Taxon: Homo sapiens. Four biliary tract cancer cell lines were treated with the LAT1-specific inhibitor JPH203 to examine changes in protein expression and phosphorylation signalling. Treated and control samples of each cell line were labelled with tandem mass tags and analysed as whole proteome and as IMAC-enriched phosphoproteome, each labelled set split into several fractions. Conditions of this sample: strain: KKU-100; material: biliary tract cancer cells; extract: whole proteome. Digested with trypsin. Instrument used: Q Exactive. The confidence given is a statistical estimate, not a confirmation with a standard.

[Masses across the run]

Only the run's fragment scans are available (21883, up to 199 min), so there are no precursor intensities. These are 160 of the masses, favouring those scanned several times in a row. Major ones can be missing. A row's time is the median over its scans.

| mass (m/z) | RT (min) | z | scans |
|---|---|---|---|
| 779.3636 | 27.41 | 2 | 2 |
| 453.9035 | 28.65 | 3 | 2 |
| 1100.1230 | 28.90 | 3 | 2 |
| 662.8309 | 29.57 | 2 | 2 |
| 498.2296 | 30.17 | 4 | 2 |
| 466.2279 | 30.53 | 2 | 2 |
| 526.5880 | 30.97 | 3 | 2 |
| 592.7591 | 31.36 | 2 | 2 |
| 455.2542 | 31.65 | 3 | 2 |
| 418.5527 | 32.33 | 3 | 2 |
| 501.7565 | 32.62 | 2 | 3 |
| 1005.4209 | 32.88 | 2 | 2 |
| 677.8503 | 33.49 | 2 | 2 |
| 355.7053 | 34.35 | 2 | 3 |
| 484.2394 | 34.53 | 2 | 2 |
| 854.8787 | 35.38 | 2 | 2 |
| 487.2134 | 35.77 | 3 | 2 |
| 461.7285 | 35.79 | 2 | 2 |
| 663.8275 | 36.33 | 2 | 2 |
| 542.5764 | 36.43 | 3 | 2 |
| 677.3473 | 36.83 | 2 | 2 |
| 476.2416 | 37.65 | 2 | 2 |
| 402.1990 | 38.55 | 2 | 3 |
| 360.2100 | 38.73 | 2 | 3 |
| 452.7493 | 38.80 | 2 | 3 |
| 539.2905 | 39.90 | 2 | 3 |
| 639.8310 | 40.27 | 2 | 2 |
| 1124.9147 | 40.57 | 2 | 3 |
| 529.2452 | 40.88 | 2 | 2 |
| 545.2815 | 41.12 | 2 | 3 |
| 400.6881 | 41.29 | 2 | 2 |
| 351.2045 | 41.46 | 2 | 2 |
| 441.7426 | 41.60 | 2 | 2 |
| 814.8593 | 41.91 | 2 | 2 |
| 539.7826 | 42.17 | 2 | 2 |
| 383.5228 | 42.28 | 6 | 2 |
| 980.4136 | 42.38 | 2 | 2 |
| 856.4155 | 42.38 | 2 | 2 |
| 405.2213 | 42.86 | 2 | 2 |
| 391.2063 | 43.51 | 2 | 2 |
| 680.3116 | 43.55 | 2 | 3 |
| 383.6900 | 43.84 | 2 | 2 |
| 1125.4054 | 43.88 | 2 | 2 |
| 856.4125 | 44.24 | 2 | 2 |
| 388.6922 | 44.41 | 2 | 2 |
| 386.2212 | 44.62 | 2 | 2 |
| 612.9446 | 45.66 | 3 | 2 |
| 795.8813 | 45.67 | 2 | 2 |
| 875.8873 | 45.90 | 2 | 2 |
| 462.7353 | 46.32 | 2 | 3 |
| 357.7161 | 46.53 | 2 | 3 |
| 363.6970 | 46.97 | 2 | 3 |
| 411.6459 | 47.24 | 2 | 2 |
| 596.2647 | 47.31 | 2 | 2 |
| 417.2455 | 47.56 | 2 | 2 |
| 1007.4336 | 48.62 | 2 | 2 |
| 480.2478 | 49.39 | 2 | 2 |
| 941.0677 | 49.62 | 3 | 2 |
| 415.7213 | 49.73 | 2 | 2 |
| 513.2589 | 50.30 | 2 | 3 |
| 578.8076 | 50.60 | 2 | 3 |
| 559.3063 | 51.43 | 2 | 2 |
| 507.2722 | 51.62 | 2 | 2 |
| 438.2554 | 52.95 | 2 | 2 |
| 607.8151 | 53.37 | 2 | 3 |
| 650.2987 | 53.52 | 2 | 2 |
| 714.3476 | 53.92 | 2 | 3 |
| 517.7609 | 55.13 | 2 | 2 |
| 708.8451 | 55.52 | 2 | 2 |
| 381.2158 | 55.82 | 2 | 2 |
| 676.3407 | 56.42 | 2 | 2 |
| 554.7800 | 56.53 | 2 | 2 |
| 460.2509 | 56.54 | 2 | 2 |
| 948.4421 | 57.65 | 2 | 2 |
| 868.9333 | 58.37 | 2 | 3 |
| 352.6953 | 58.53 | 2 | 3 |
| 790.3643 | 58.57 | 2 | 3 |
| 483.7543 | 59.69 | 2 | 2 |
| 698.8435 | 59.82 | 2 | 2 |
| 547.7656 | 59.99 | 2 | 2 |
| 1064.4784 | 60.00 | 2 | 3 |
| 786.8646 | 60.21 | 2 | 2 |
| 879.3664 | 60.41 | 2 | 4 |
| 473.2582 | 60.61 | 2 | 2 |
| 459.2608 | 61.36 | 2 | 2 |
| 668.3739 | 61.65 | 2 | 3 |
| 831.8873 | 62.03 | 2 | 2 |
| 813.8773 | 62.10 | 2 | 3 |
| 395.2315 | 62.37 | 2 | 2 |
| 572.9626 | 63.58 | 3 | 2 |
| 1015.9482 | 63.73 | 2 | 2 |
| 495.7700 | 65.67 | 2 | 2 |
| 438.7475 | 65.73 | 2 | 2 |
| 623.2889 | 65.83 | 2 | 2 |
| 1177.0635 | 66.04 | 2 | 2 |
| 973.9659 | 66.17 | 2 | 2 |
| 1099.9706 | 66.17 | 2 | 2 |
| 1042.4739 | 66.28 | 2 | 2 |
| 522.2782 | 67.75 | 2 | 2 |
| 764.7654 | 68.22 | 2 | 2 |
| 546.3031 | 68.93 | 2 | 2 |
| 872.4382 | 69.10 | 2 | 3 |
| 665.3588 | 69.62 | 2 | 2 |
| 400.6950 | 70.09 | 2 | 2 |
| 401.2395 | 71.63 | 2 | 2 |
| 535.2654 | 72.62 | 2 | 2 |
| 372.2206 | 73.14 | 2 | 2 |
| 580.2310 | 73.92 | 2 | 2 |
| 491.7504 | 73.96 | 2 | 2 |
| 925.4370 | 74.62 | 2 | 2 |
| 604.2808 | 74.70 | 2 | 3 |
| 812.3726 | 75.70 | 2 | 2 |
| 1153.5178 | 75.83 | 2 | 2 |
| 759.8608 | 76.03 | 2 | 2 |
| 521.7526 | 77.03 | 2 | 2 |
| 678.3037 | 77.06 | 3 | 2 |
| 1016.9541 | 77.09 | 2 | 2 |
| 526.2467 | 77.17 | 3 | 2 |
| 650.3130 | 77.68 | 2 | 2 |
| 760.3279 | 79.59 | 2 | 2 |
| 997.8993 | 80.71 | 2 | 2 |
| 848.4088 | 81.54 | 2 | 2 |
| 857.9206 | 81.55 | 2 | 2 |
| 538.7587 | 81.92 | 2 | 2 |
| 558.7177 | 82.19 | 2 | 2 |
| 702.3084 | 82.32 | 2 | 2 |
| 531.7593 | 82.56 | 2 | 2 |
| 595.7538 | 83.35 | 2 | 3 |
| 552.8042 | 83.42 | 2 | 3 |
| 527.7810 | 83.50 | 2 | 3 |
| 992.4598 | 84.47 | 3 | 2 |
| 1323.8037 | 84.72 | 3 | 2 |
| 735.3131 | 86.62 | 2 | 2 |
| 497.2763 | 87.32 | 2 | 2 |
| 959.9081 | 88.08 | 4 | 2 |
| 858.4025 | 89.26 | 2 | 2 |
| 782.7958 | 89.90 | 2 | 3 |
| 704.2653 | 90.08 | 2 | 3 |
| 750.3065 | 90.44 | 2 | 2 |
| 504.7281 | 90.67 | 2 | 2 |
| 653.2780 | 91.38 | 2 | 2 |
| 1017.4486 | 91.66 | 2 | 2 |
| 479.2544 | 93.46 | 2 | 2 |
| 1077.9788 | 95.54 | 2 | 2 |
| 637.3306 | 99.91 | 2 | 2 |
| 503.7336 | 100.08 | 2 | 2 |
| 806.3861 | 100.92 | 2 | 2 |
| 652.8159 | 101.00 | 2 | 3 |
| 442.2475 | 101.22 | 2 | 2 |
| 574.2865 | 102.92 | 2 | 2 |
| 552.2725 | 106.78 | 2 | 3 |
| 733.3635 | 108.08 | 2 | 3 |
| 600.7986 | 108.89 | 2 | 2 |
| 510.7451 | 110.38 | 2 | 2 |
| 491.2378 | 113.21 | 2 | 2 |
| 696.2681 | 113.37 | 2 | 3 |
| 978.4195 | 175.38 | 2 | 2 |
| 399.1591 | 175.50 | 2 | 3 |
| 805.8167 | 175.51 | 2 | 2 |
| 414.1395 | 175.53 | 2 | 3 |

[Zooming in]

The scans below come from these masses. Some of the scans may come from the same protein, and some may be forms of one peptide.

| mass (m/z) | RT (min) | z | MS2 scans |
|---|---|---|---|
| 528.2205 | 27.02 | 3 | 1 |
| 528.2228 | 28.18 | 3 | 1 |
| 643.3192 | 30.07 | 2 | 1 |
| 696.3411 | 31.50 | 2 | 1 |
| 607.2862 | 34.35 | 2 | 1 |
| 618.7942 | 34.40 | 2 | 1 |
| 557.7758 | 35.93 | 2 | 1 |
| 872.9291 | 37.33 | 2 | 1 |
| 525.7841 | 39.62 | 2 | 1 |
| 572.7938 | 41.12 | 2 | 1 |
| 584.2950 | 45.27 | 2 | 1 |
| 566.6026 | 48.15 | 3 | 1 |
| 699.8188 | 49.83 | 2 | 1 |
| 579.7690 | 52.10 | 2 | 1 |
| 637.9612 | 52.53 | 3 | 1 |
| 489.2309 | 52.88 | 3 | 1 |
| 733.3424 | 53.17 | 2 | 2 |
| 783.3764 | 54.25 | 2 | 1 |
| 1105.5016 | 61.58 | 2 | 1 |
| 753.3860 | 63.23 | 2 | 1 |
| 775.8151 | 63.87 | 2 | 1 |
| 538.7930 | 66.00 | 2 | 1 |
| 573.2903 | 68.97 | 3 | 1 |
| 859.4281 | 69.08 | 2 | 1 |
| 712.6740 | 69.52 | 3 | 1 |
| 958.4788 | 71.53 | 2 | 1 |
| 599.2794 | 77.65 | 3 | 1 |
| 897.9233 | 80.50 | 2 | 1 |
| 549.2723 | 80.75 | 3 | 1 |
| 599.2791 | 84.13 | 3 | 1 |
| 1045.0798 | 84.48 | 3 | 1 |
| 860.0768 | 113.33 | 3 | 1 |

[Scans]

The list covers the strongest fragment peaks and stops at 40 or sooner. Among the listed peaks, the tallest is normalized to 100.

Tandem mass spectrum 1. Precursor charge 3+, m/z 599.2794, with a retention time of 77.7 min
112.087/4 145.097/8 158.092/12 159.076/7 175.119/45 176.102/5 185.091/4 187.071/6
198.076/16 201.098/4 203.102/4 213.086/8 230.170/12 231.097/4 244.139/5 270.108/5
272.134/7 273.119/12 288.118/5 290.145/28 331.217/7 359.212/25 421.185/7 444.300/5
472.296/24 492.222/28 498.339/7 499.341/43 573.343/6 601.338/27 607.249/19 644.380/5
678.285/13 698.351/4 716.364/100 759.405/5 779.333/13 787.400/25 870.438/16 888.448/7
Peak labels: 175.119 y1, 290.145 y2, 421.185 y3, 492.222 y4, 607.249 y5, 678.285 y6, 779.333 y7, 359.212 b1, 472.296 b2, 601.338 b3, 716.364 b4, 787.400 b5, 888.448 b6, 158.092 y1-NH3, 272.134 y2-H2O, 273.119 y2-NH3, 698.351 b4-H2O, 870.438 b6-H2O, 331.217 a1, 444.300 a2, 573.343 a3, 759.405 a5, 159.076 internal DA-CO, 187.071 internal DA, 203.102 internal TE-CO, 213.086 internal TE-H2O, 231.097 internal TE, 270.108 internal DAT-H2O, 288.118 internal DAT, 112.087 R-NH3 immonium, 230.170 cleaved tag
Putative IDs: {"[+229.1629]-ELEDATETADAMN[+0.9840]R": "very high, 99%"}
Protein: Myosin-9 (MYH9, P35579)

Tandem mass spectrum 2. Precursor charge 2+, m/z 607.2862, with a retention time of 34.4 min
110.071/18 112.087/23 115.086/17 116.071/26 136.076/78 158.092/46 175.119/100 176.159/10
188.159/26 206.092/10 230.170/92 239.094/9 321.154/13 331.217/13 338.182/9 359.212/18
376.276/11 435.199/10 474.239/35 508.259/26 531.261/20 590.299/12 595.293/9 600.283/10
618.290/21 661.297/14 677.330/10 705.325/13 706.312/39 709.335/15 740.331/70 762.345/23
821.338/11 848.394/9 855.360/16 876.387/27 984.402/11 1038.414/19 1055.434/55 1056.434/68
Peak labels: 175.119 y1, 338.182 y2, 740.331 y7, 855.360 y8, 359.212 b1, 474.239 b2, 531.261 b3, 618.290 b4, 705.325 b5, 762.345 b6, 876.387 b7, 158.092 y1-NH3, 321.154 y2-NH3, 435.199 y3-NH3, 600.283 b4-H2O, 331.217 a1, 590.299 a4, 677.330 a5, 848.394 a7, 112.087 R-NH3 immonium, 136.076 Y immonium, 230.170 cleaved tag
Putative IDs: {"[+229.1629]-EDGSSGNYR": "very high, 99%"}
Protein: Phospholipid-transporting ATPase IH (ATP11A, P98196)

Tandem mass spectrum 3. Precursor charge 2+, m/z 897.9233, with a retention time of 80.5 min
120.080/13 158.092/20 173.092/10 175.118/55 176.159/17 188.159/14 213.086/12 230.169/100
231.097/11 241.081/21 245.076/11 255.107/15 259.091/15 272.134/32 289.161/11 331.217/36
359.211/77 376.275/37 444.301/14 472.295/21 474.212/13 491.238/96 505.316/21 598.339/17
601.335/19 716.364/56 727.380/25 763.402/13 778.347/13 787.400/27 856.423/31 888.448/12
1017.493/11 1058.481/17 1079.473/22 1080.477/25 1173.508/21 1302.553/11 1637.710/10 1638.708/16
Relative to scan 1, this peptide measures about 0.98 Da lighter. Shared peaks include that scan's b1, b2, b3, b4, b5, b6 and y1. Shifted by that mass: scan 1's y2 to 289.161, y4 to 491.238, y7 to 778.347.
Peak labels: 175.118 y1, 289.161 y2, 491.238 y4, 778.347 y7, 1079.473 y10, 359.211 b1, 472.295 b2, 601.335 b3, 716.364 b4, 787.400 b5, 888.448 b6, 1017.493 b7, 158.092 y1-NH3, 272.134 y2-NH3, 474.212 y4-NH3, 331.217 a1, 444.301 a2, 173.092 internal AT, 213.086 internal TE-H2O, 231.097 internal TE, 245.076 internal ED, 230.169 cleaved tag, 1080.477 y10 13C
Putative IDs: {"[+229.1629]-ELEDATETADAMNR": "very high, 99%"}
Protein: Myosin-9 (MYH9, P35579)

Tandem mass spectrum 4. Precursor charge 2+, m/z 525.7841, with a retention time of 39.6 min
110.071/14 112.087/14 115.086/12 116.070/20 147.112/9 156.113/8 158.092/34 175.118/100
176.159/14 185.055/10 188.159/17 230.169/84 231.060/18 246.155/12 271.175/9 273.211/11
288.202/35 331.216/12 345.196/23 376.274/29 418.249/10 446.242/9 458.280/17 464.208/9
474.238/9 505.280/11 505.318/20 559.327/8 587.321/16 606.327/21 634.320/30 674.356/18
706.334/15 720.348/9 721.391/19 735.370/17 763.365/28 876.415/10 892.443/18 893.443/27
Peak labels: 175.118 y1, 288.202 y2, 720.348 y6, 331.216 b1, 418.249 b2, 505.280 b3, 634.320 b4, 763.365 b5, 158.092 y1-NH3, 271.175 y2-NH3, 606.327 a4, 735.370 a5, 112.087 R-NH3 immonium, 230.169 cleaved tag
Putative IDs: {"[+229.1629]-TSSEELR": "very high, 99%"}
Protein: SLAIN motif-containing protein 2 (SLAIN2, Q9P270)

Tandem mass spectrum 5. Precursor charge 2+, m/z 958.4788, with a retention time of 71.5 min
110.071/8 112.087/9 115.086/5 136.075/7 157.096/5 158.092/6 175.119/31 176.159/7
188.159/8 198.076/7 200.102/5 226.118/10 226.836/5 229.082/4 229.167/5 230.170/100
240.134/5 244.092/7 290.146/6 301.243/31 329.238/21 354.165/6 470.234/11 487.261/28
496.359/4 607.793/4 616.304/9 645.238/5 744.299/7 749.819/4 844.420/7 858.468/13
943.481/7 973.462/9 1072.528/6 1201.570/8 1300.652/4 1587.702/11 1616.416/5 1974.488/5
Peak labels: 175.119 y1, 487.261 y4, 616.304 y5, 943.481 y8, 1201.570 y10, 1587.702 y14, 329.238 b1, 844.420 b6, 973.462 b7, 1072.528 b8, 1300.652 b10, 158.092 y1-NH3, 470.234 y4-NH3, 301.243 a1, 226.118 internal PQ, 645.238 internal PSSDEE, 112.087 R-NH3 immonium, 230.170 cleaved tag
Putative IDs: {"[+229.1629]-VPSSDEEVVEEPQSR": "very high, 99%"}
Protein: 182 kDa tankyrase-1-binding protein (TNKS1BP1, Q9C0C2)

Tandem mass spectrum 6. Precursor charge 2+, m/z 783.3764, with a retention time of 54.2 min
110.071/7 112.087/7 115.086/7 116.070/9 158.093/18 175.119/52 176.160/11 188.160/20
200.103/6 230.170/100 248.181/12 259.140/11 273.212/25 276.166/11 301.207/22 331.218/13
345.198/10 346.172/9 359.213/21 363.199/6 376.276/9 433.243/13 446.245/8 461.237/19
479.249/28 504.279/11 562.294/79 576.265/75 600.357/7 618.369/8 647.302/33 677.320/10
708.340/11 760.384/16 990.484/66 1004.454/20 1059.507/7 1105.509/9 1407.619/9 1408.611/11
Peak labels: 175.119 y1, 276.166 y2, 363.199 y3, 562.294 y5, 677.320 y6, 990.484 y9, 1105.509 y10, 301.207 b1, 461.237 b2, 576.265 b3, 647.302 b4, 760.384 b5, 1004.454 b7, 158.093 y1-NH3, 259.140 y2-NH3, 346.172 y3-NH3, 273.212 a1, 433.243 a2, 200.103 internal AQ, 112.087 R-NH3 immonium, 230.170 cleaved tag
Putative IDs: {"[+229.1629]-AC[+57.0215]N[+0.9840]AIEDAQSTR": "very high, 99%"}
Protein: Intermembrane lipid transfer protein VPS13C (VPS13C, Q709C8)

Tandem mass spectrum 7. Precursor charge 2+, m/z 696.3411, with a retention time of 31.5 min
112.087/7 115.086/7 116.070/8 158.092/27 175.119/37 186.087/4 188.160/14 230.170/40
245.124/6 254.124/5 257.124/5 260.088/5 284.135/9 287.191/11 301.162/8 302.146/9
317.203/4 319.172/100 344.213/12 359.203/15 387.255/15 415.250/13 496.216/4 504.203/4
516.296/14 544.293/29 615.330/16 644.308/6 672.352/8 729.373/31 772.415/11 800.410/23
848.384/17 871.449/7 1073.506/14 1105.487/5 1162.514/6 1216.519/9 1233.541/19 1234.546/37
Peak labels: 175.119 y1, 319.172 y3, 848.384 y10, 1105.487 y13, 287.191 b1, 344.213 b2, 415.250 b3, 544.293 b4, 615.330 b5, 672.352 b6, 729.373 b7, 800.410 b8, 871.449 b9, 1073.506 b11, 158.092 y1-NH3, 245.124 y2-NH3, 301.162 y3-H2O, 302.146 y3-NH3, 504.203 y5-NH3, 387.255 a3, 516.296 a4, 772.415 a8, 186.087 internal AGG, 257.124 internal AGGA, 260.088 internal SDG, 112.087 R-NH3 immonium, 230.170 cleaved tag
Putative IDs: {"[+229.1629]-GGAEAGGAASDGSR": "very high, 99%"}
Protein: Junction-mediating and -regulatory protein (JMY, Q8N9B5)

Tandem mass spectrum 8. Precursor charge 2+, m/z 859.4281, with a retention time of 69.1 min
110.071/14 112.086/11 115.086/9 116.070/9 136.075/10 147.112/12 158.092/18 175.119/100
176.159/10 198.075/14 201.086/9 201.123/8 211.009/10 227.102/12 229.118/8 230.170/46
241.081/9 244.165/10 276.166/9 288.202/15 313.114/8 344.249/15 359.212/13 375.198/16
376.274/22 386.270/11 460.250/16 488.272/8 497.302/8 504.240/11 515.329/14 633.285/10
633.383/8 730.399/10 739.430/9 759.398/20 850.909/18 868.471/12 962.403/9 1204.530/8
Peak labels: 175.119 y1, 375.198 y3, 504.240 y4, 633.285 y5, 962.403 y8, 1204.530 y10, 386.270 b1, 158.092 y1-NH3, 497.302 b2-NH3, 739.430 b4-NH3, 868.471 b5-NH3, 850.909 precursor-NH3²⁺, 112.086 R-NH3 immonium, 230.170 cleaved tag
Putative IDs: {"[+229.1629]-RQLEEAEEEAQ[+0.9840]R": "very high, 98%"}
Protein: Myosin-9 (MYH9, P35579)

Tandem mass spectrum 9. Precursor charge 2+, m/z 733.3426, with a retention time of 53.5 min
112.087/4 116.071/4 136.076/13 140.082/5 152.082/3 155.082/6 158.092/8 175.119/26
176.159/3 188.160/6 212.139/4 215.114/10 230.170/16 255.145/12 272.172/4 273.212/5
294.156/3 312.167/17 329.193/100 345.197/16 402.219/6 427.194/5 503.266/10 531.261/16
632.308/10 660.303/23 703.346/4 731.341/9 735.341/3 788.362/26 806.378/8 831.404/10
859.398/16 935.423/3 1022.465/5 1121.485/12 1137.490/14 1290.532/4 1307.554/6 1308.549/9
Peak labels: 175.119 y1, 272.172 y2, 329.193 y3, 735.341 y7, 806.378 y8, 935.423 y9, 1121.485 y11, 345.197 b1, 402.219 b2, 531.261 b3, 660.303 b4, 731.341 b5, 788.362 b6, 859.398 b7, 1022.465 b8, 1137.490 b9, 158.092 y1-NH3, 255.145 y2-NH3, 312.167 y3-NH3, 427.194 y4-NH3, 503.266 a3, 632.308 a4, 703.346 a5, 831.404 a7, 155.082 internal GP, 112.087 R-NH3 immonium, 136.076 Y immonium, 230.170 cleaved tag
Putative IDs: {"[+229.1629]-DGEEAGAYDGPR": "very high, 99%"}
Protein: Protein disulfide-isomerase A3 (PDIA3, P30101)

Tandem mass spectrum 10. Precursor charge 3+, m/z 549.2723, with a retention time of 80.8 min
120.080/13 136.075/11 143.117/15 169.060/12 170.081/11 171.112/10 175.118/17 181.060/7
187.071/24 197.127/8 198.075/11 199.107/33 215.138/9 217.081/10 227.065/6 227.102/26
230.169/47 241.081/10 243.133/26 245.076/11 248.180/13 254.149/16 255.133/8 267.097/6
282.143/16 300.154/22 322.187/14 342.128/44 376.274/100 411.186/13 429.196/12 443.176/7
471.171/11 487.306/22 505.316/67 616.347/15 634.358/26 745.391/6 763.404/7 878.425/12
Peak labels: 376.274 y1, 505.316 y2, 634.358 y3, 763.404 y4, 878.425 y5, 187.071 b2, 300.154 b3, 429.196 b4, 487.306 y2-H2O, 616.347 y3-H2O, 745.391 y4-H2O, 169.060 b2-H2O, 282.143 b3-H2O, 411.186 b4-H2O, 143.117 internal GL-CO, 171.112 internal GL, 199.107 internal PE-CO, 215.138 internal LE-CO, 217.081 internal ED-CO, 227.065 internal ED-H2O, 227.102 internal PE, 243.133 internal LE, 245.076 internal ED, 342.128 internal PED, 471.171 internal PEDE, 230.169 cleaved tag
Putative IDs: {"EGLELPEDEEEK[+229.1629]": "very high, 99%"}
Protein: Heat shock protein HSP 90-alpha (HSP90AA1, P07900) (or a close relative)

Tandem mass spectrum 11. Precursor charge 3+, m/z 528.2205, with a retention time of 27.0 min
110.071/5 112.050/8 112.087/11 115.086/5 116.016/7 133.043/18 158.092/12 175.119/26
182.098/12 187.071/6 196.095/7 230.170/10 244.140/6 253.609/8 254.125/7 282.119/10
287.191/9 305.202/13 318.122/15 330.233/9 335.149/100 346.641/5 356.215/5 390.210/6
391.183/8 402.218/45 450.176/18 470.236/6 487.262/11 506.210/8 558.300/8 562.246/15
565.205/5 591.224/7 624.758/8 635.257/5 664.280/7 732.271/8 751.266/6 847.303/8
Peak labels: 175.119 y1, 335.149 y2, 450.176 y3, 565.205 y4, 751.266 y6, 591.224 y9²⁺, 287.191 b1, 402.218 b2, 562.246 b3, 624.758 b9²⁺, 158.092 y1-NH3, 318.122 y2-NH3, 187.071 internal GE, 112.087 R-NH3 immonium, 133.043 C(cam) immonium, 230.170 cleaved tag
Putative IDs: {"[+229.1629]-GN[+0.9840]C[+57.0215]NRGEN[+0.9840]DC[+57.0215]R": "very high, 99%"}
Protein: Muscleblind-like protein 1 (MBNL1, Q9NR56)

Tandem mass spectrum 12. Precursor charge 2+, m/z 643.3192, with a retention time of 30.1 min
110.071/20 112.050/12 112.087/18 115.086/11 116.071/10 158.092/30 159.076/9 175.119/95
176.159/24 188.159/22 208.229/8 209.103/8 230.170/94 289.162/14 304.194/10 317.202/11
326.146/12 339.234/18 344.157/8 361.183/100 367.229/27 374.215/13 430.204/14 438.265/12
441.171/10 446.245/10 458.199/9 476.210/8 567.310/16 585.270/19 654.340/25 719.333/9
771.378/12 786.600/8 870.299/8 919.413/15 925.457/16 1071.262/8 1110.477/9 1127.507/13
Peak labels: 175.119 y1, 361.183 y3, 476.210 y4, 719.333 y7, 919.413 y9, 367.229 b1, 438.265 b2, 567.310 b3, 654.340 b4, 925.457 b7, 158.092 y1-NH3, 344.157 y3-NH3, 458.199 y4-H2O, 339.234 a1, 110.071 H immonium, 112.087 R-NH3 immonium, 230.170 cleaved tag
Putative IDs: {"[+229.1629]-HAESVGDGER": "very high, 99%"}
Protein: Alpha-2-macroglobulin receptor-associated protein (LRPAP1, P30533)

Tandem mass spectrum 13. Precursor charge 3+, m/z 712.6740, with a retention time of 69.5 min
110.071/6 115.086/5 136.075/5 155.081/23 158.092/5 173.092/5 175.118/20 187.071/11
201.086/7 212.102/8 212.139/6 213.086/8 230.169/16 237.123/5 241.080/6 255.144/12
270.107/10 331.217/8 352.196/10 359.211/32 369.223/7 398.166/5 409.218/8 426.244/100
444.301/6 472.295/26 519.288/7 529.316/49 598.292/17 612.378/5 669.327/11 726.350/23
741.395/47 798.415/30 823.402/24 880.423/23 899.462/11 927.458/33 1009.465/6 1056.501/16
Peak labels: 175.118 y1, 369.223 y3, 426.244 y4, 598.292 y6, 669.327 y7, 726.350 y8, 823.402 y9, 880.423 y10, 1009.465 y11, 359.211 b1, 472.295 b2, 529.316 b3, 741.395 b5, 798.415 b6, 927.458 b7, 1056.501 b8, 158.092 y1-NH3, 255.144 y2-NH3, 352.196 y3-NH3, 409.218 y4-NH3, 331.217 a1, 444.301 a2, 899.462 a7, 155.081 internal GP, 173.092 internal EA-CO, 187.071 internal GE, 201.086 internal EA, 212.102 internal GPG, 213.086 internal PD, 270.107 internal GPD, 398.166 internal PGAGD, 230.169 cleaved tag
Putative IDs: {"[+229.1629]-ELGPDGEEAEGPGAGDGPPR": "very high, 99%"}
Protein: Negative elongation factor E (NELFE, P18615)

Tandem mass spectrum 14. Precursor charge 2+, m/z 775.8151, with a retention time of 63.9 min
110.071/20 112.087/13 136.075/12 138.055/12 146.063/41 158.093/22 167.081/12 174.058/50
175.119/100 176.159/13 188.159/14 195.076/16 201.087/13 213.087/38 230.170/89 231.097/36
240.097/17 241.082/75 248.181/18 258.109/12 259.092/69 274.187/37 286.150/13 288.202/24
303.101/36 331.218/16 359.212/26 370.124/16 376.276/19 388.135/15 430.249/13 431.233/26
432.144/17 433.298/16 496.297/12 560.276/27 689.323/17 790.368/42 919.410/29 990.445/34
Peak labels: 175.119 y1, 431.233 y3, 560.276 y4, 689.323 y5, 790.368 y6, 919.410 y7, 990.445 y8, 174.058 b1, 303.101 b2, 432.144 b3, 158.093 y1-NH3, 286.150 y2-NH3, 146.063 a1, 201.087 internal EA, 213.087 internal ET-H2O, 231.097 internal ET, 240.097 internal EQ-H2O, 241.082 internal EE-H2O, 258.109 internal EQ, 259.092 internal EE, 370.124 internal EEE-H2O, 388.135 internal EEE, 112.087 R-NH3 immonium
Putative IDs: {"[+42.0106]-MEEEAETEEQQR": "very high, 99%"}
Protein: Centromere protein S (CENPS, Q8N2Z9)

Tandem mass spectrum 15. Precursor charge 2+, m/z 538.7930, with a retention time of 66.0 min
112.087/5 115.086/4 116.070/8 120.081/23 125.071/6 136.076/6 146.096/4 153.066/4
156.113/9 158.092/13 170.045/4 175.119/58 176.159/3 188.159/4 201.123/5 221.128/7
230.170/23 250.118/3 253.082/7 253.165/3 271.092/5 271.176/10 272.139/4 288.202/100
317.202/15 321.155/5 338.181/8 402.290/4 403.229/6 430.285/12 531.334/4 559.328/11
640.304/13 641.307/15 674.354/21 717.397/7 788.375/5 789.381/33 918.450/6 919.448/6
Peak labels: 175.119 y1, 288.202 y2, 403.229 y3, 317.202 b1, 430.285 b2, 559.328 b3, 674.354 b4, 789.381 b5, 158.092 y1-NH3, 271.176 y2-NH3, 402.290 a2, 531.334 a3, 112.087 R-NH3 immonium, 230.170 cleaved tag
Putative IDs: {"[+229.1629]-SLEDDIR": "very high, 99%"}
Protein: Annexin A4 (ANXA4, P09525)

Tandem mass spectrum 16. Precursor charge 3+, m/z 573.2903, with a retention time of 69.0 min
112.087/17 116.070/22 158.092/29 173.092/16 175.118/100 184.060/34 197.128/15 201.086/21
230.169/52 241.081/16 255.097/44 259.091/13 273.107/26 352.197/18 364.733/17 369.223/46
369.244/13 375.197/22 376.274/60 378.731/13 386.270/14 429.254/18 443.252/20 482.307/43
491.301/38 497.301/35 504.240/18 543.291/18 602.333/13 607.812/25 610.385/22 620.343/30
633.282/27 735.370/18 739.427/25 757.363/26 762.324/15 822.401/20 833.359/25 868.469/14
Same neutral mass as scan 8, at another charge and at about the same time. The peaks in common include that scan's b1, y1, y3, y4 and y5.
Peak labels: 175.118 y1, 375.197 y3, 504.240 y4, 633.282 y5, 762.324 y6, 833.359 y7, 386.270 b1, 378.731 b4²⁺, 443.252 b5²⁺, 543.291 b7²⁺, 607.812 b8²⁺, 158.092 y1-NH3, 497.301 b2-NH3, 610.385 b3-NH3, 739.427 b4-NH3, 868.469 b5-NH3, 112.087 R-NH3 immonium, 230.169 cleaved tag
Putative IDs: {"[+229.1629]-RQLEEAEEEAQ[+0.9840]R": "very high, 98%"}
Protein: Myosin-9 (MYH9, P35579)

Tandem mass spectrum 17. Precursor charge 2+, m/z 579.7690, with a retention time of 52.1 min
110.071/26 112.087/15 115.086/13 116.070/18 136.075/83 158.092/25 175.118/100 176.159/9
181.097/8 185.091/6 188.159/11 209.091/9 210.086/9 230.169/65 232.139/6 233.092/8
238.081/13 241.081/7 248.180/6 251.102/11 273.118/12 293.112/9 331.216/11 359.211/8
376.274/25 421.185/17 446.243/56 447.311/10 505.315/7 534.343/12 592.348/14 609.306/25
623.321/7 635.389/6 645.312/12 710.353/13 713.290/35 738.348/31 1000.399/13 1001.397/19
Peak labels: 175.118 y1, 421.185 y3, 713.290 y5, 331.216 b1, 446.243 b2, 609.306 b3, 738.348 b4, 158.092 y1-NH3, 273.118 y2-NH3, 710.353 a4, 293.112 internal YE, 112.087 R-NH3 immonium, 136.075 Y immonium, 230.169 cleaved tag
Putative IDs: {"[+229.1629]-TDYEMDR": "very high, 98%"}
Protein: Iron-sulfur cluster co-chaperone protein HscB (HSCB, Q8IWL3)

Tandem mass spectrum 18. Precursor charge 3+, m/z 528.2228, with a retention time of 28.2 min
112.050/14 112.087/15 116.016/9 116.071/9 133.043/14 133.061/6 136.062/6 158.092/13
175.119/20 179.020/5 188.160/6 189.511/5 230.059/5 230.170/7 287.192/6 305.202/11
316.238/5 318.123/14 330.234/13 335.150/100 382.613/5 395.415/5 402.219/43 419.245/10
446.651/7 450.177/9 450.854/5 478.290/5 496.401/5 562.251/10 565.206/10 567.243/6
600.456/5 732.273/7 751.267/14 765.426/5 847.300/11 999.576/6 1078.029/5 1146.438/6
Same precursor as scan 11. The peaks in common include scan 11's b1, b2, b3, y1, y2, y3, y4 and y6.
Peak labels: 175.119 y1, 335.150 y2, 450.177 y3, 565.206 y4, 751.267 y6, 287.192 b1, 402.219 b2, 562.251 b3, 567.243 b8²⁺, 158.092 y1-NH3, 318.123 y2-NH3, 112.087 R-NH3 immonium, 133.043 C(cam) immonium, 230.170 cleaved tag
Putative IDs: {"[+229.1629]-GN[+0.9840]C[+57.0215]NRGEN[+0.9840]DC[+57.0215]R": "very high, 99%"}
Protein: Muscleblind-like protein 1 (MBNL1, Q9NR56)

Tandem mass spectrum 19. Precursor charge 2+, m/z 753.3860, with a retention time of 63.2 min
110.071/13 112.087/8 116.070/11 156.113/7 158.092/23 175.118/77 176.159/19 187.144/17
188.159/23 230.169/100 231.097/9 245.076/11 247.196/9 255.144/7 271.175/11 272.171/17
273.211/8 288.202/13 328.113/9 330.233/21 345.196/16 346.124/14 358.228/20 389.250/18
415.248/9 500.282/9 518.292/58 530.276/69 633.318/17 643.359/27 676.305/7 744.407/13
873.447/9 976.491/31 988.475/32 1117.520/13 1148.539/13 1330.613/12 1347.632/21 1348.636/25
Peak labels: 175.118 y1, 288.202 y2, 389.250 y3, 518.292 y4, 633.318 y5, 976.491 y8, 1148.539 y10, 358.228 b1, 415.248 b2, 530.276 b3, 643.359 b4, 744.407 b5, 873.447 b6, 988.475 b7, 1117.520 b8, 158.092 y1-NH3, 271.175 y2-NH3, 500.282 y4-H2O, 330.233 a1, 231.097 internal TE, 245.076 internal ED, 328.113 internal TED-H2O, 346.124 internal TED, 112.087 R-NH3 immonium, 230.169 cleaved tag
Putative IDs: {"[+229.1629]-QGDITEDETIR": "very high, 99%"}
Protein: Vacuolar protein-sorting-associated protein 36 (VPS36, Q86VN1)

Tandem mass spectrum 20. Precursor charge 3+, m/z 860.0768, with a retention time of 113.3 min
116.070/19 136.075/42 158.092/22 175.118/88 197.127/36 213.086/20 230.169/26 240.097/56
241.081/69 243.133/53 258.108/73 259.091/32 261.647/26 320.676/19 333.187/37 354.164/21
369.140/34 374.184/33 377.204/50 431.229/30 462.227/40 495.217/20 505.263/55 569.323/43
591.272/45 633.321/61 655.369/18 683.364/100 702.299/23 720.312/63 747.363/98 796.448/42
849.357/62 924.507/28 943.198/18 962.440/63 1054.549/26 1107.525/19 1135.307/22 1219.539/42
Peak labels: 175.118 y1, 333.187 y3, 462.227 y4, 591.272 y5, 720.312 y6, 849.357 y7, 962.440 y8, 1219.539 y10, 377.204 b1, 505.263 b2, 633.321 b3, 747.363 b4, 158.092 y1-NH3, 702.299 y6-H2O, 569.323 b3-CH4SO, 683.364 b4-CH4SO, 796.448 b5-CH4SO, 924.507 b6-CH4SO, 240.097 internal QE-H2O, 241.081 internal EE-H2O, 243.133 internal EL, 258.108 internal QE, 259.091 internal EE, 230.169 cleaved tag
Putative IDs: {"[+229.1629]-M[+15.9949]QQNIQELEEQLEEEESAR": "very high, 99%"}
Protein: Myosin-9 (MYH9, P35579)

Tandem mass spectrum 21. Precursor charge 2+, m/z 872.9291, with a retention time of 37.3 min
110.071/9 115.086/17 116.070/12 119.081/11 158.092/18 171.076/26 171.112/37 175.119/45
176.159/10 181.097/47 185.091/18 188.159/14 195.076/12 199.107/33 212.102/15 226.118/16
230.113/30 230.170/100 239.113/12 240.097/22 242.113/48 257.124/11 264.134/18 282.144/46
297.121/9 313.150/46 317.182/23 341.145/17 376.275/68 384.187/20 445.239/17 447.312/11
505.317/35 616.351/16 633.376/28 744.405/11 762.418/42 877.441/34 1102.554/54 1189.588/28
Peak labels: 376.275 y1, 505.317 y2, 633.376 y3, 762.418 y4, 877.441 y5, 1102.554 y7, 1189.588 y8, 199.107 b2, 616.351 y3-NH3, 744.405 y4-H2O, 181.097 b2-H2O, 282.144 b3-H2O, 171.112 a2, 185.091 internal SP, 212.102 internal TQ-H2O, 226.118 internal PQ, 230.113 internal TQ, 257.124 internal QQ, 313.150 internal QSP, 341.145 internal PQD, 230.170 cleaved tag
Putative IDs: {"PTTQQSPQDEQEK[+229.1629]": "very high, 99%"}
Protein: Vacuolar protein sorting-associated protein 35 (VPS35, Q96QK1)

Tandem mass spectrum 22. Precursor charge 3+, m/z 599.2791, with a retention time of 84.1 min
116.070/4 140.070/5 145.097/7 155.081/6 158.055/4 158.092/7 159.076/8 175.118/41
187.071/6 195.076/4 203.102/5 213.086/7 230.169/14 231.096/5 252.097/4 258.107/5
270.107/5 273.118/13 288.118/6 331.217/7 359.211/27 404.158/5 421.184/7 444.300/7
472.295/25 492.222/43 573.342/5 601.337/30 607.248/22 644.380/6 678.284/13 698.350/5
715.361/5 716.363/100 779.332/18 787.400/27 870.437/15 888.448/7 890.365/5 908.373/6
The same precursor as scan 1, but 6 min later. The peaks in common include that scan's b5, b6, y1, y3, y4, y5, y6 and y7.
Peak labels: 175.118 y1, 421.184 y3, 492.222 y4, 607.248 y5, 678.284 y6, 779.332 y7, 908.373 y8, 359.211 b1, 472.295 b2, 601.337 b3, 716.363 b4, 787.400 b5, 888.448 b6, 158.092 y1-NH3, 273.118 y2-NH3, 404.158 y3-NH3, 890.365 y8-H2O, 698.350 b4-H2O, 870.437 b6-H2O, 331.217 a1, 444.300 a2, 573.342 a3, 159.076 internal DA-CO, 187.071 internal DA, 203.102 internal TE-CO, 213.086 internal TE-H2O, 231.096 internal TE, 258.107 internal ADA, 270.107 internal DAT-H2O, 288.118 internal DAT, 230.169 cleaved tag
Putative IDs: {"[+229.1629]-ELEDATETADAMN[+0.9840]R": "very high, 99%"}
Protein: Myosin-9 (MYH9, P35579)

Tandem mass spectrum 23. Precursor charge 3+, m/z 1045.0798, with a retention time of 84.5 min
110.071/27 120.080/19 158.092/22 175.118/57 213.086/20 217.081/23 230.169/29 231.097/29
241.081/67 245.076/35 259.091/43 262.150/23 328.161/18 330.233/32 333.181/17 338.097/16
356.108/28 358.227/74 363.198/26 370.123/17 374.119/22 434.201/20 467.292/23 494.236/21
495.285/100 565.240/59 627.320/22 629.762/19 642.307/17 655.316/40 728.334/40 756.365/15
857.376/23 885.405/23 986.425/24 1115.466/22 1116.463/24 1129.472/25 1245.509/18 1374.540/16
Peak labels: 175.118 y1, 262.150 y2, 363.198 y3, 494.236 y4, 728.334 y6, 857.376 y7, 986.425 y8, 1115.466 y9, 358.227 b1, 495.285 b2, 655.316 b3, 328.161 b3²⁺, 756.365 b4, 885.405 b5, 1129.472 b7, 565.240 b7²⁺, 629.762 b8²⁺, 158.092 y1-NH3, 434.201 b5-H2O²⁺, 330.233 a1, 467.292 a2, 627.320 a3, 213.086 internal TE-H2O, 217.081 internal ES, 231.097 internal TE, 241.081 internal EE-H2O, 245.076 internal ED, 259.091 internal EE, 356.108 internal EED-H2O, 374.119 internal EED, 110.071 H immonium, 120.080 F immonium, 230.169 cleaved tag, 1116.463 y9 13C
Putative IDs: {"[+229.1629]-QHC[+57.0215]TEEDEEEDEEEEEESFMTSR": "very high, 99%"}
Protein: Serine/threonine-protein phosphatase 4 regulatory subunit 2 (PPP4R2, Q9NY27)

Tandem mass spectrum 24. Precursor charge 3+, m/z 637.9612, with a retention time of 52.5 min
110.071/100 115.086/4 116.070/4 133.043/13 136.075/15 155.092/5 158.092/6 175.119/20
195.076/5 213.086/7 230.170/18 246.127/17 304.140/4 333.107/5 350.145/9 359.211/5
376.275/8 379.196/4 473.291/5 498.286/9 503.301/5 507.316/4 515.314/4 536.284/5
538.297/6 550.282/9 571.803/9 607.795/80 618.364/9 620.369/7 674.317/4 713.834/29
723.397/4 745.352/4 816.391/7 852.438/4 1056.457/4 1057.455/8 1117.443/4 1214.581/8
Peak labels: 359.211 b1, 515.314 b2, 550.282 b7²⁺, 1214.581 b8, 607.795 b8²⁺, 713.834 b10²⁺, 498.286 b2-NH3, 723.397 b4-NH3, 852.438 b5-NH3, 213.086 internal DP, 350.145 internal PDH, 110.071 H immonium, 133.043 C(cam) immonium, 230.170 cleaved tag
Putative IDs: {"[+229.1629]-ERPQETEDPDHC[+57.0215]LG": "high, 90%"}
Protein: Thiamine-triphosphatase (THTPA, Q9BU02)

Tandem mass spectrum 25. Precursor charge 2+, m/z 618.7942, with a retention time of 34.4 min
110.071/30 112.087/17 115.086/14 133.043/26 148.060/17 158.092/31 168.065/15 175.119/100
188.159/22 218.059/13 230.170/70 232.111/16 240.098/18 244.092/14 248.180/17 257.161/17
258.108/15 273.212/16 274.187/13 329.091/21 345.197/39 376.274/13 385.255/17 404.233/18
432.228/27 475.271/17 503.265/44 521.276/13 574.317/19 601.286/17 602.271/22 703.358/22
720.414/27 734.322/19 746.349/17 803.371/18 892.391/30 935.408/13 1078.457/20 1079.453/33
Peak labels: 175.119 y1, 274.187 y2, 734.322 y6, 892.391 y8, 345.197 b1, 432.228 b2, 503.265 b3, 746.349 b5, 803.371 b6, 158.092 y1-NH3, 257.161 y2-NH3, 602.271 y5-NH3, 404.233 a2, 475.271 a3, 218.059 internal GC[+57.0215], 244.092 internal N[+0.9840]Q, 112.087 R-NH3 immonium, 133.043 C(cam) immonium, 230.170 cleaved tag
Putative IDs: {"[+229.1629]-DSAN[+0.9840]QGC[+57.0215]VR": "high, 90%", "[+229.1629]-DSANQ[+0.9840]GC[+57.0215]VR": "very low, 10%"}
Same sequence; the site is what is uncertain.
Protein: Intermembrane lipid transfer protein VPS13C (VPS13C, Q709C8)

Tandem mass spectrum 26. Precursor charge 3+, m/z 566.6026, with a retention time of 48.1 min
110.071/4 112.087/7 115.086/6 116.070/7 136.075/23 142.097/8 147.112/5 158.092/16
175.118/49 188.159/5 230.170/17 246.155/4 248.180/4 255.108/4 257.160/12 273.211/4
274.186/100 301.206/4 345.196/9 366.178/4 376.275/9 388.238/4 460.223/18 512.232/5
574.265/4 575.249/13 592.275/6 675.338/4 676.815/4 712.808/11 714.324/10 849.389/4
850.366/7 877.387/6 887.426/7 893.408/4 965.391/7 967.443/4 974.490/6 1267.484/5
Peak labels: 175.118 y1, 274.186 y2, 675.338 y6, 967.443 y8, 345.196 b1, 460.223 b2, 575.249 b3, 366.178 b4²⁺, 512.232 b6²⁺, 712.808 b10²⁺, 158.092 y1-NH3, 257.160 y2-NH3, 714.324 b4-NH3, 877.387 b5-NH3, 112.087 R-NH3 immonium, 136.075 Y immonium, 230.170 cleaved tag
Putative IDs: {"[+229.1629]-DDDRYEQASDVR": "very high, 99%"}
Protein: Transcription initiation factor TFIID subunit 4 (TAF4, O00268)

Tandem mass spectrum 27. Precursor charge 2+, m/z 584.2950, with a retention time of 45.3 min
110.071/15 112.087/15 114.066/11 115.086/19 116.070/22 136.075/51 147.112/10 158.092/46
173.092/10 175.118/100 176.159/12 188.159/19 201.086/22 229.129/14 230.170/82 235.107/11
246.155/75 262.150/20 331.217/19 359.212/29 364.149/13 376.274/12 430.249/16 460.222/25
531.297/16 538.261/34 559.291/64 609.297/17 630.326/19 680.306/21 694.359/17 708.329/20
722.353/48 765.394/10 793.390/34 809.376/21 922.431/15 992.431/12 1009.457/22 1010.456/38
Peak labels: 175.118 y1, 246.155 y2, 609.297 y5, 809.376 y7, 359.212 b1, 430.249 b2, 559.291 b3, 722.353 b4, 793.390 b5, 922.431 b6, 158.092 y1-NH3, 229.129 y2-NH3, 331.217 a1, 531.297 a3, 694.359 a4, 765.394 a5, 173.092 internal AE-CO, 201.086 internal AE, 235.107 internal YA, 364.149 internal AEY, 112.087 R-NH3 immonium, 136.075 Y immonium, 230.170 cleaved tag
Putative IDs: {"[+229.1629]-EAEYAEAR": "very high, 99%"}
Protein: SUZ RNA-binding domain-containing (SZRD1, Q7Z422)

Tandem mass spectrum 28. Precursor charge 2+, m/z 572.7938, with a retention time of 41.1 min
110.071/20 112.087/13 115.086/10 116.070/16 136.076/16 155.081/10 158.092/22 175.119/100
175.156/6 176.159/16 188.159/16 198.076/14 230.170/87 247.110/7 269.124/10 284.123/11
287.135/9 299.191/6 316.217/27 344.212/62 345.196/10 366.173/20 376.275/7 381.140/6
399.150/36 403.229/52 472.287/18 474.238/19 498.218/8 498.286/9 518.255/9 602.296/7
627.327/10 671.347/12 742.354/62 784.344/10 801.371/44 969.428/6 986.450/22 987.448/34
Peak labels: 175.119 y1, 403.229 y3, 518.255 y4, 801.371 y7, 344.212 b1, 498.286 b3, 627.327 b4, 742.354 b5, 158.092 y1-NH3, 287.135 y2-NH3, 784.344 y7-NH3, 316.217 a1, 155.081 internal PG, 284.123 internal PGE, 399.150 internal PGED, 498.218 internal PGEDV, 112.087 R-NH3 immonium, 230.170 cleaved tag
Putative IDs: {"[+229.1629]-NPGEDVER": "very high, 99%"}
Protein: ATP-dependent RNA helicase DDX55 (DDX55, Q8NHQ9)

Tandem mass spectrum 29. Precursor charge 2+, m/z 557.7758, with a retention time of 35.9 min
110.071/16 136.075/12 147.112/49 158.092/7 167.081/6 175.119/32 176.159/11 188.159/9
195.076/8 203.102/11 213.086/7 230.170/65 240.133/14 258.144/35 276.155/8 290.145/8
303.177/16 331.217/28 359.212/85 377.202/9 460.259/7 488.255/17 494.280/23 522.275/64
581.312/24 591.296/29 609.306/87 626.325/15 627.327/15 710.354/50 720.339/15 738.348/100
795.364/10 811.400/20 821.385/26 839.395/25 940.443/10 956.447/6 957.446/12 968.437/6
Peak labels: 175.119 y1, 494.280 y4, 609.306 y5, 738.348 y6, 377.202 b1, 839.395 b5, 940.443 b6, 158.092 y1-NH3, 591.296 y5-H2O, 720.339 y6-H2O, 821.385 b5-H2O, 811.400 a5
Putative IDs: {"[+229.1629]-M[+15.9949]EDFATR": "high, 95%"}
Protein: Transmembrane protein 243 (TMEM243, Q9BU79)

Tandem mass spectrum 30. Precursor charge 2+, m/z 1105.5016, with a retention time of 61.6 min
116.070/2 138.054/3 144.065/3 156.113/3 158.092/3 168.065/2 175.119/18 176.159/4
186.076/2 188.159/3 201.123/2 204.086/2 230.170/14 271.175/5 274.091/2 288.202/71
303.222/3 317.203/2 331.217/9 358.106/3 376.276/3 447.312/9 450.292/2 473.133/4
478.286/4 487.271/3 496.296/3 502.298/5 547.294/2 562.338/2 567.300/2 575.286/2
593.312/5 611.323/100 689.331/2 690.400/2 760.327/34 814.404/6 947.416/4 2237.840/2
Peak labels: no ion series assigned
Putative IDs: unidentified

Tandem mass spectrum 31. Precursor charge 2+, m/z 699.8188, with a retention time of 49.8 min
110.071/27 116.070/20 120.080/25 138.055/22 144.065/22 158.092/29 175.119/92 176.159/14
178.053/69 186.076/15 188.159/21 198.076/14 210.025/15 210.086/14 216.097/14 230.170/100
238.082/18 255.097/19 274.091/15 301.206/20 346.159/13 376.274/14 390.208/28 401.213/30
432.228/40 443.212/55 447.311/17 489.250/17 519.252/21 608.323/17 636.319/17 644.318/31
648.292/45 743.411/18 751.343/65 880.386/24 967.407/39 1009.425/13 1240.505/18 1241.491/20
Peak labels: 175.119 y1, 390.208 y3, 519.252 y4, 648.292 y5, 967.407 y8, 432.228 b2, 489.250 b3, 636.319 b4, 751.343 b5, 880.386 b6, 1009.425 b7, 158.092 y1-NH3, 608.323 a4, 216.097 internal SQ, 120.080 F immonium, 230.170 cleaved tag
Putative IDs: {"[+229.1629]-SDGFDEESQR": "very high, 99%"}
Protein: Uncharacterized protein NKAPD1 (NKAPD1, Q6ZUT1)

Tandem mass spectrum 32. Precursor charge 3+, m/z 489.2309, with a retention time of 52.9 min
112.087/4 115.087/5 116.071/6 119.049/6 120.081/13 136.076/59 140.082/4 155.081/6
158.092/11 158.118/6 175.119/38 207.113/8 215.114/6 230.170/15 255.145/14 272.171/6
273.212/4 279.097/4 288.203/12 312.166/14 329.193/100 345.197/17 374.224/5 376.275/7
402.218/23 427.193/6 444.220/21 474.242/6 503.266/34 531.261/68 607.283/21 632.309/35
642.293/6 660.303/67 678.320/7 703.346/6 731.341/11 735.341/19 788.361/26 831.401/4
Same neutral mass as scan 9, in a different charge state. Recurring here: scan 9's b3, b4, b5, b6, y1, y2, y3 and y7.
Peak labels: 175.119 y1, 272.171 y2, 329.193 y3, 444.220 y4, 607.283 y5, 678.320 y6, 735.341 y7, 345.197 b1, 402.218 b2, 531.261 b3, 660.303 b4, 731.341 b5, 788.361 b6, 158.092 y1-NH3, 255.145 y2-NH3, 312.166 y3-NH3, 427.193 y4-NH3, 642.293 b4-H2O, 374.224 a2, 503.266 a3, 632.309 a4, 703.346 a5, 155.081 internal GP, 279.097 internal YD, 112.087 R-NH3 immonium, 136.076 Y immonium, 230.170 cleaved tag
Putative IDs: {"[+229.1629]-DGEEAGAYDGPR": "very high, 99%"}
Protein: Protein disulfide-isomerase A3 (PDIA3, P30101)

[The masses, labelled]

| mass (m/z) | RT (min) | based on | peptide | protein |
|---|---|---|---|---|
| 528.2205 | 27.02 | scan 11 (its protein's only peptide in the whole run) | [+229.1629]-GN[+0.9840]C[+57.0215]NRGEN[+0.9840]DC[+57.0215]R | MBNL1 (rests on one peptide) |
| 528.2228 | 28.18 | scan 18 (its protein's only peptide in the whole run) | [+229.1629]-GN[+0.9840]C[+57.0215]NRGEN[+0.9840]DC[+57.0215]R | MBNL1 (rests on one peptide) |
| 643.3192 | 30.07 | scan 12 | [+229.1629]-HAESVGDGER | LRPAP1 |
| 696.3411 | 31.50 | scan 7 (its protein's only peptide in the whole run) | [+229.1629]-GGAEAGGAASDGSR | JMY (rests on one peptide) |
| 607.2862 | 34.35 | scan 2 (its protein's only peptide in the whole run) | [+229.1629]-EDGSSGNYR | ATP11A (rests on one peptide) |
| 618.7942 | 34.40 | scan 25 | [+229.1629]-DSAN[+0.9840]QGC[+57.0215]VR (site uncertain) | VPS13C |
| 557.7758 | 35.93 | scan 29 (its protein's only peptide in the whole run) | [+229.1629]-M[+15.9949]EDFATR | TMEM243 (rests on one peptide) |
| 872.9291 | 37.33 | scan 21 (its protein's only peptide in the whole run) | PTTQQSPQDEQEK[+229.1629] | VPS35 (rests on one peptide) |
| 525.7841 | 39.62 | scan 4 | [+229.1629]-TSSEELR | SLAIN2 |
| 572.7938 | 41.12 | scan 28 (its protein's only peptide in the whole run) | [+229.1629]-NPGEDVER | DDX55 (rests on one peptide) |
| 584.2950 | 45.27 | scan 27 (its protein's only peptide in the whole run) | [+229.1629]-EAEYAEAR | SZRD1 (rests on one peptide) |
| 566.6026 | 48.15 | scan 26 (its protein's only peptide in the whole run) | [+229.1629]-DDDRYEQASDVR | TAF4 (rests on one peptide) |
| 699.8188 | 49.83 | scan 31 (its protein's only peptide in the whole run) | [+229.1629]-SDGFDEESQR | NKAPD1 (rests on one peptide) |
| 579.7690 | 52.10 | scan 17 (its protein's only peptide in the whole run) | [+229.1629]-TDYEMDR | HSCB (rests on one peptide) |
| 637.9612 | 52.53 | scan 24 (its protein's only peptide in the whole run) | [+229.1629]-ERPQETEDPDHC[+57.0215]LG | THTPA (rests on one peptide) |
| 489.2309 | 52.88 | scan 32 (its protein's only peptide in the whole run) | [+229.1629]-DGEEAGAYDGPR | PDIA3 (rests on one peptide) |
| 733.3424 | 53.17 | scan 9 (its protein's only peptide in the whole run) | [+229.1629]-DGEEAGAYDGPR | PDIA3 (rests on one peptide) |
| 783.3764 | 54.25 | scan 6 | [+229.1629]-AC[+57.0215]N[+0.9840]AIEDAQSTR | VPS13C |
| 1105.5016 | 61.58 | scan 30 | unknown | - |
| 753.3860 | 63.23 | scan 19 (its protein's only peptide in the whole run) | [+229.1629]-QGDITEDETIR | VPS36 (rests on one peptide) |
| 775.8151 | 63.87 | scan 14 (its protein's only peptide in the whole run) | [+42.0106]-MEEEAETEEQQR | CENPS (rests on one peptide) |
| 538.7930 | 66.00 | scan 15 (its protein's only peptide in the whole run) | [+229.1629]-SLEDDIR | ANXA4 (rests on one peptide) |
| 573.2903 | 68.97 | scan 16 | [+229.1629]-RQLEEAEEEAQ[+0.9840]R | MYH9 |
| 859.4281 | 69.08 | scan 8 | [+229.1629]-RQLEEAEEEAQ[+0.9840]R | MYH9 |
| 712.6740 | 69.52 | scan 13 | [+229.1629]-ELGPDGEEAEGPGAGDGPPR | NELFE |
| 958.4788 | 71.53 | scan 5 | [+229.1629]-VPSSDEEVVEEPQSR | TNKS1BP1 |
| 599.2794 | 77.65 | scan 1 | [+229.1629]-ELEDATETADAMN[+0.9840]R | MYH9 |
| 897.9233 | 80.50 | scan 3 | [+229.1629]-ELEDATETADAMNR | MYH9 |
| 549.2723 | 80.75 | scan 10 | EGLELPEDEEEK[+229.1629] | HSP90AA1 (or a close relative) |
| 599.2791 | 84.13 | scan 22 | [+229.1629]-ELEDATETADAMN[+0.9840]R | MYH9 |
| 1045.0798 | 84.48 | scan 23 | [+229.1629]-QHC[+57.0215]TEEDEEEDEEEEEESFMTSR | PPP4R2 |
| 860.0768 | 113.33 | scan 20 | [+229.1629]-M[+15.9949]QQNIQELEEQLEEEESAR | MYH9 |

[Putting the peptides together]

- Scans 1, 3, 8, 16, 20 and 22: 3 peptides of Myosin-9 (MYH9, P35579). These scans cover residues 941-959, 1877-1888 and 1899-1912 of its 1960 residues.
- Scans 6 and 25: 2 peptides of Intermembrane lipid transfer protein VPS13C (VPS13C, Q709C8). These scans cover residues 3701-3709 and 3722-3733 of its 3753 residues.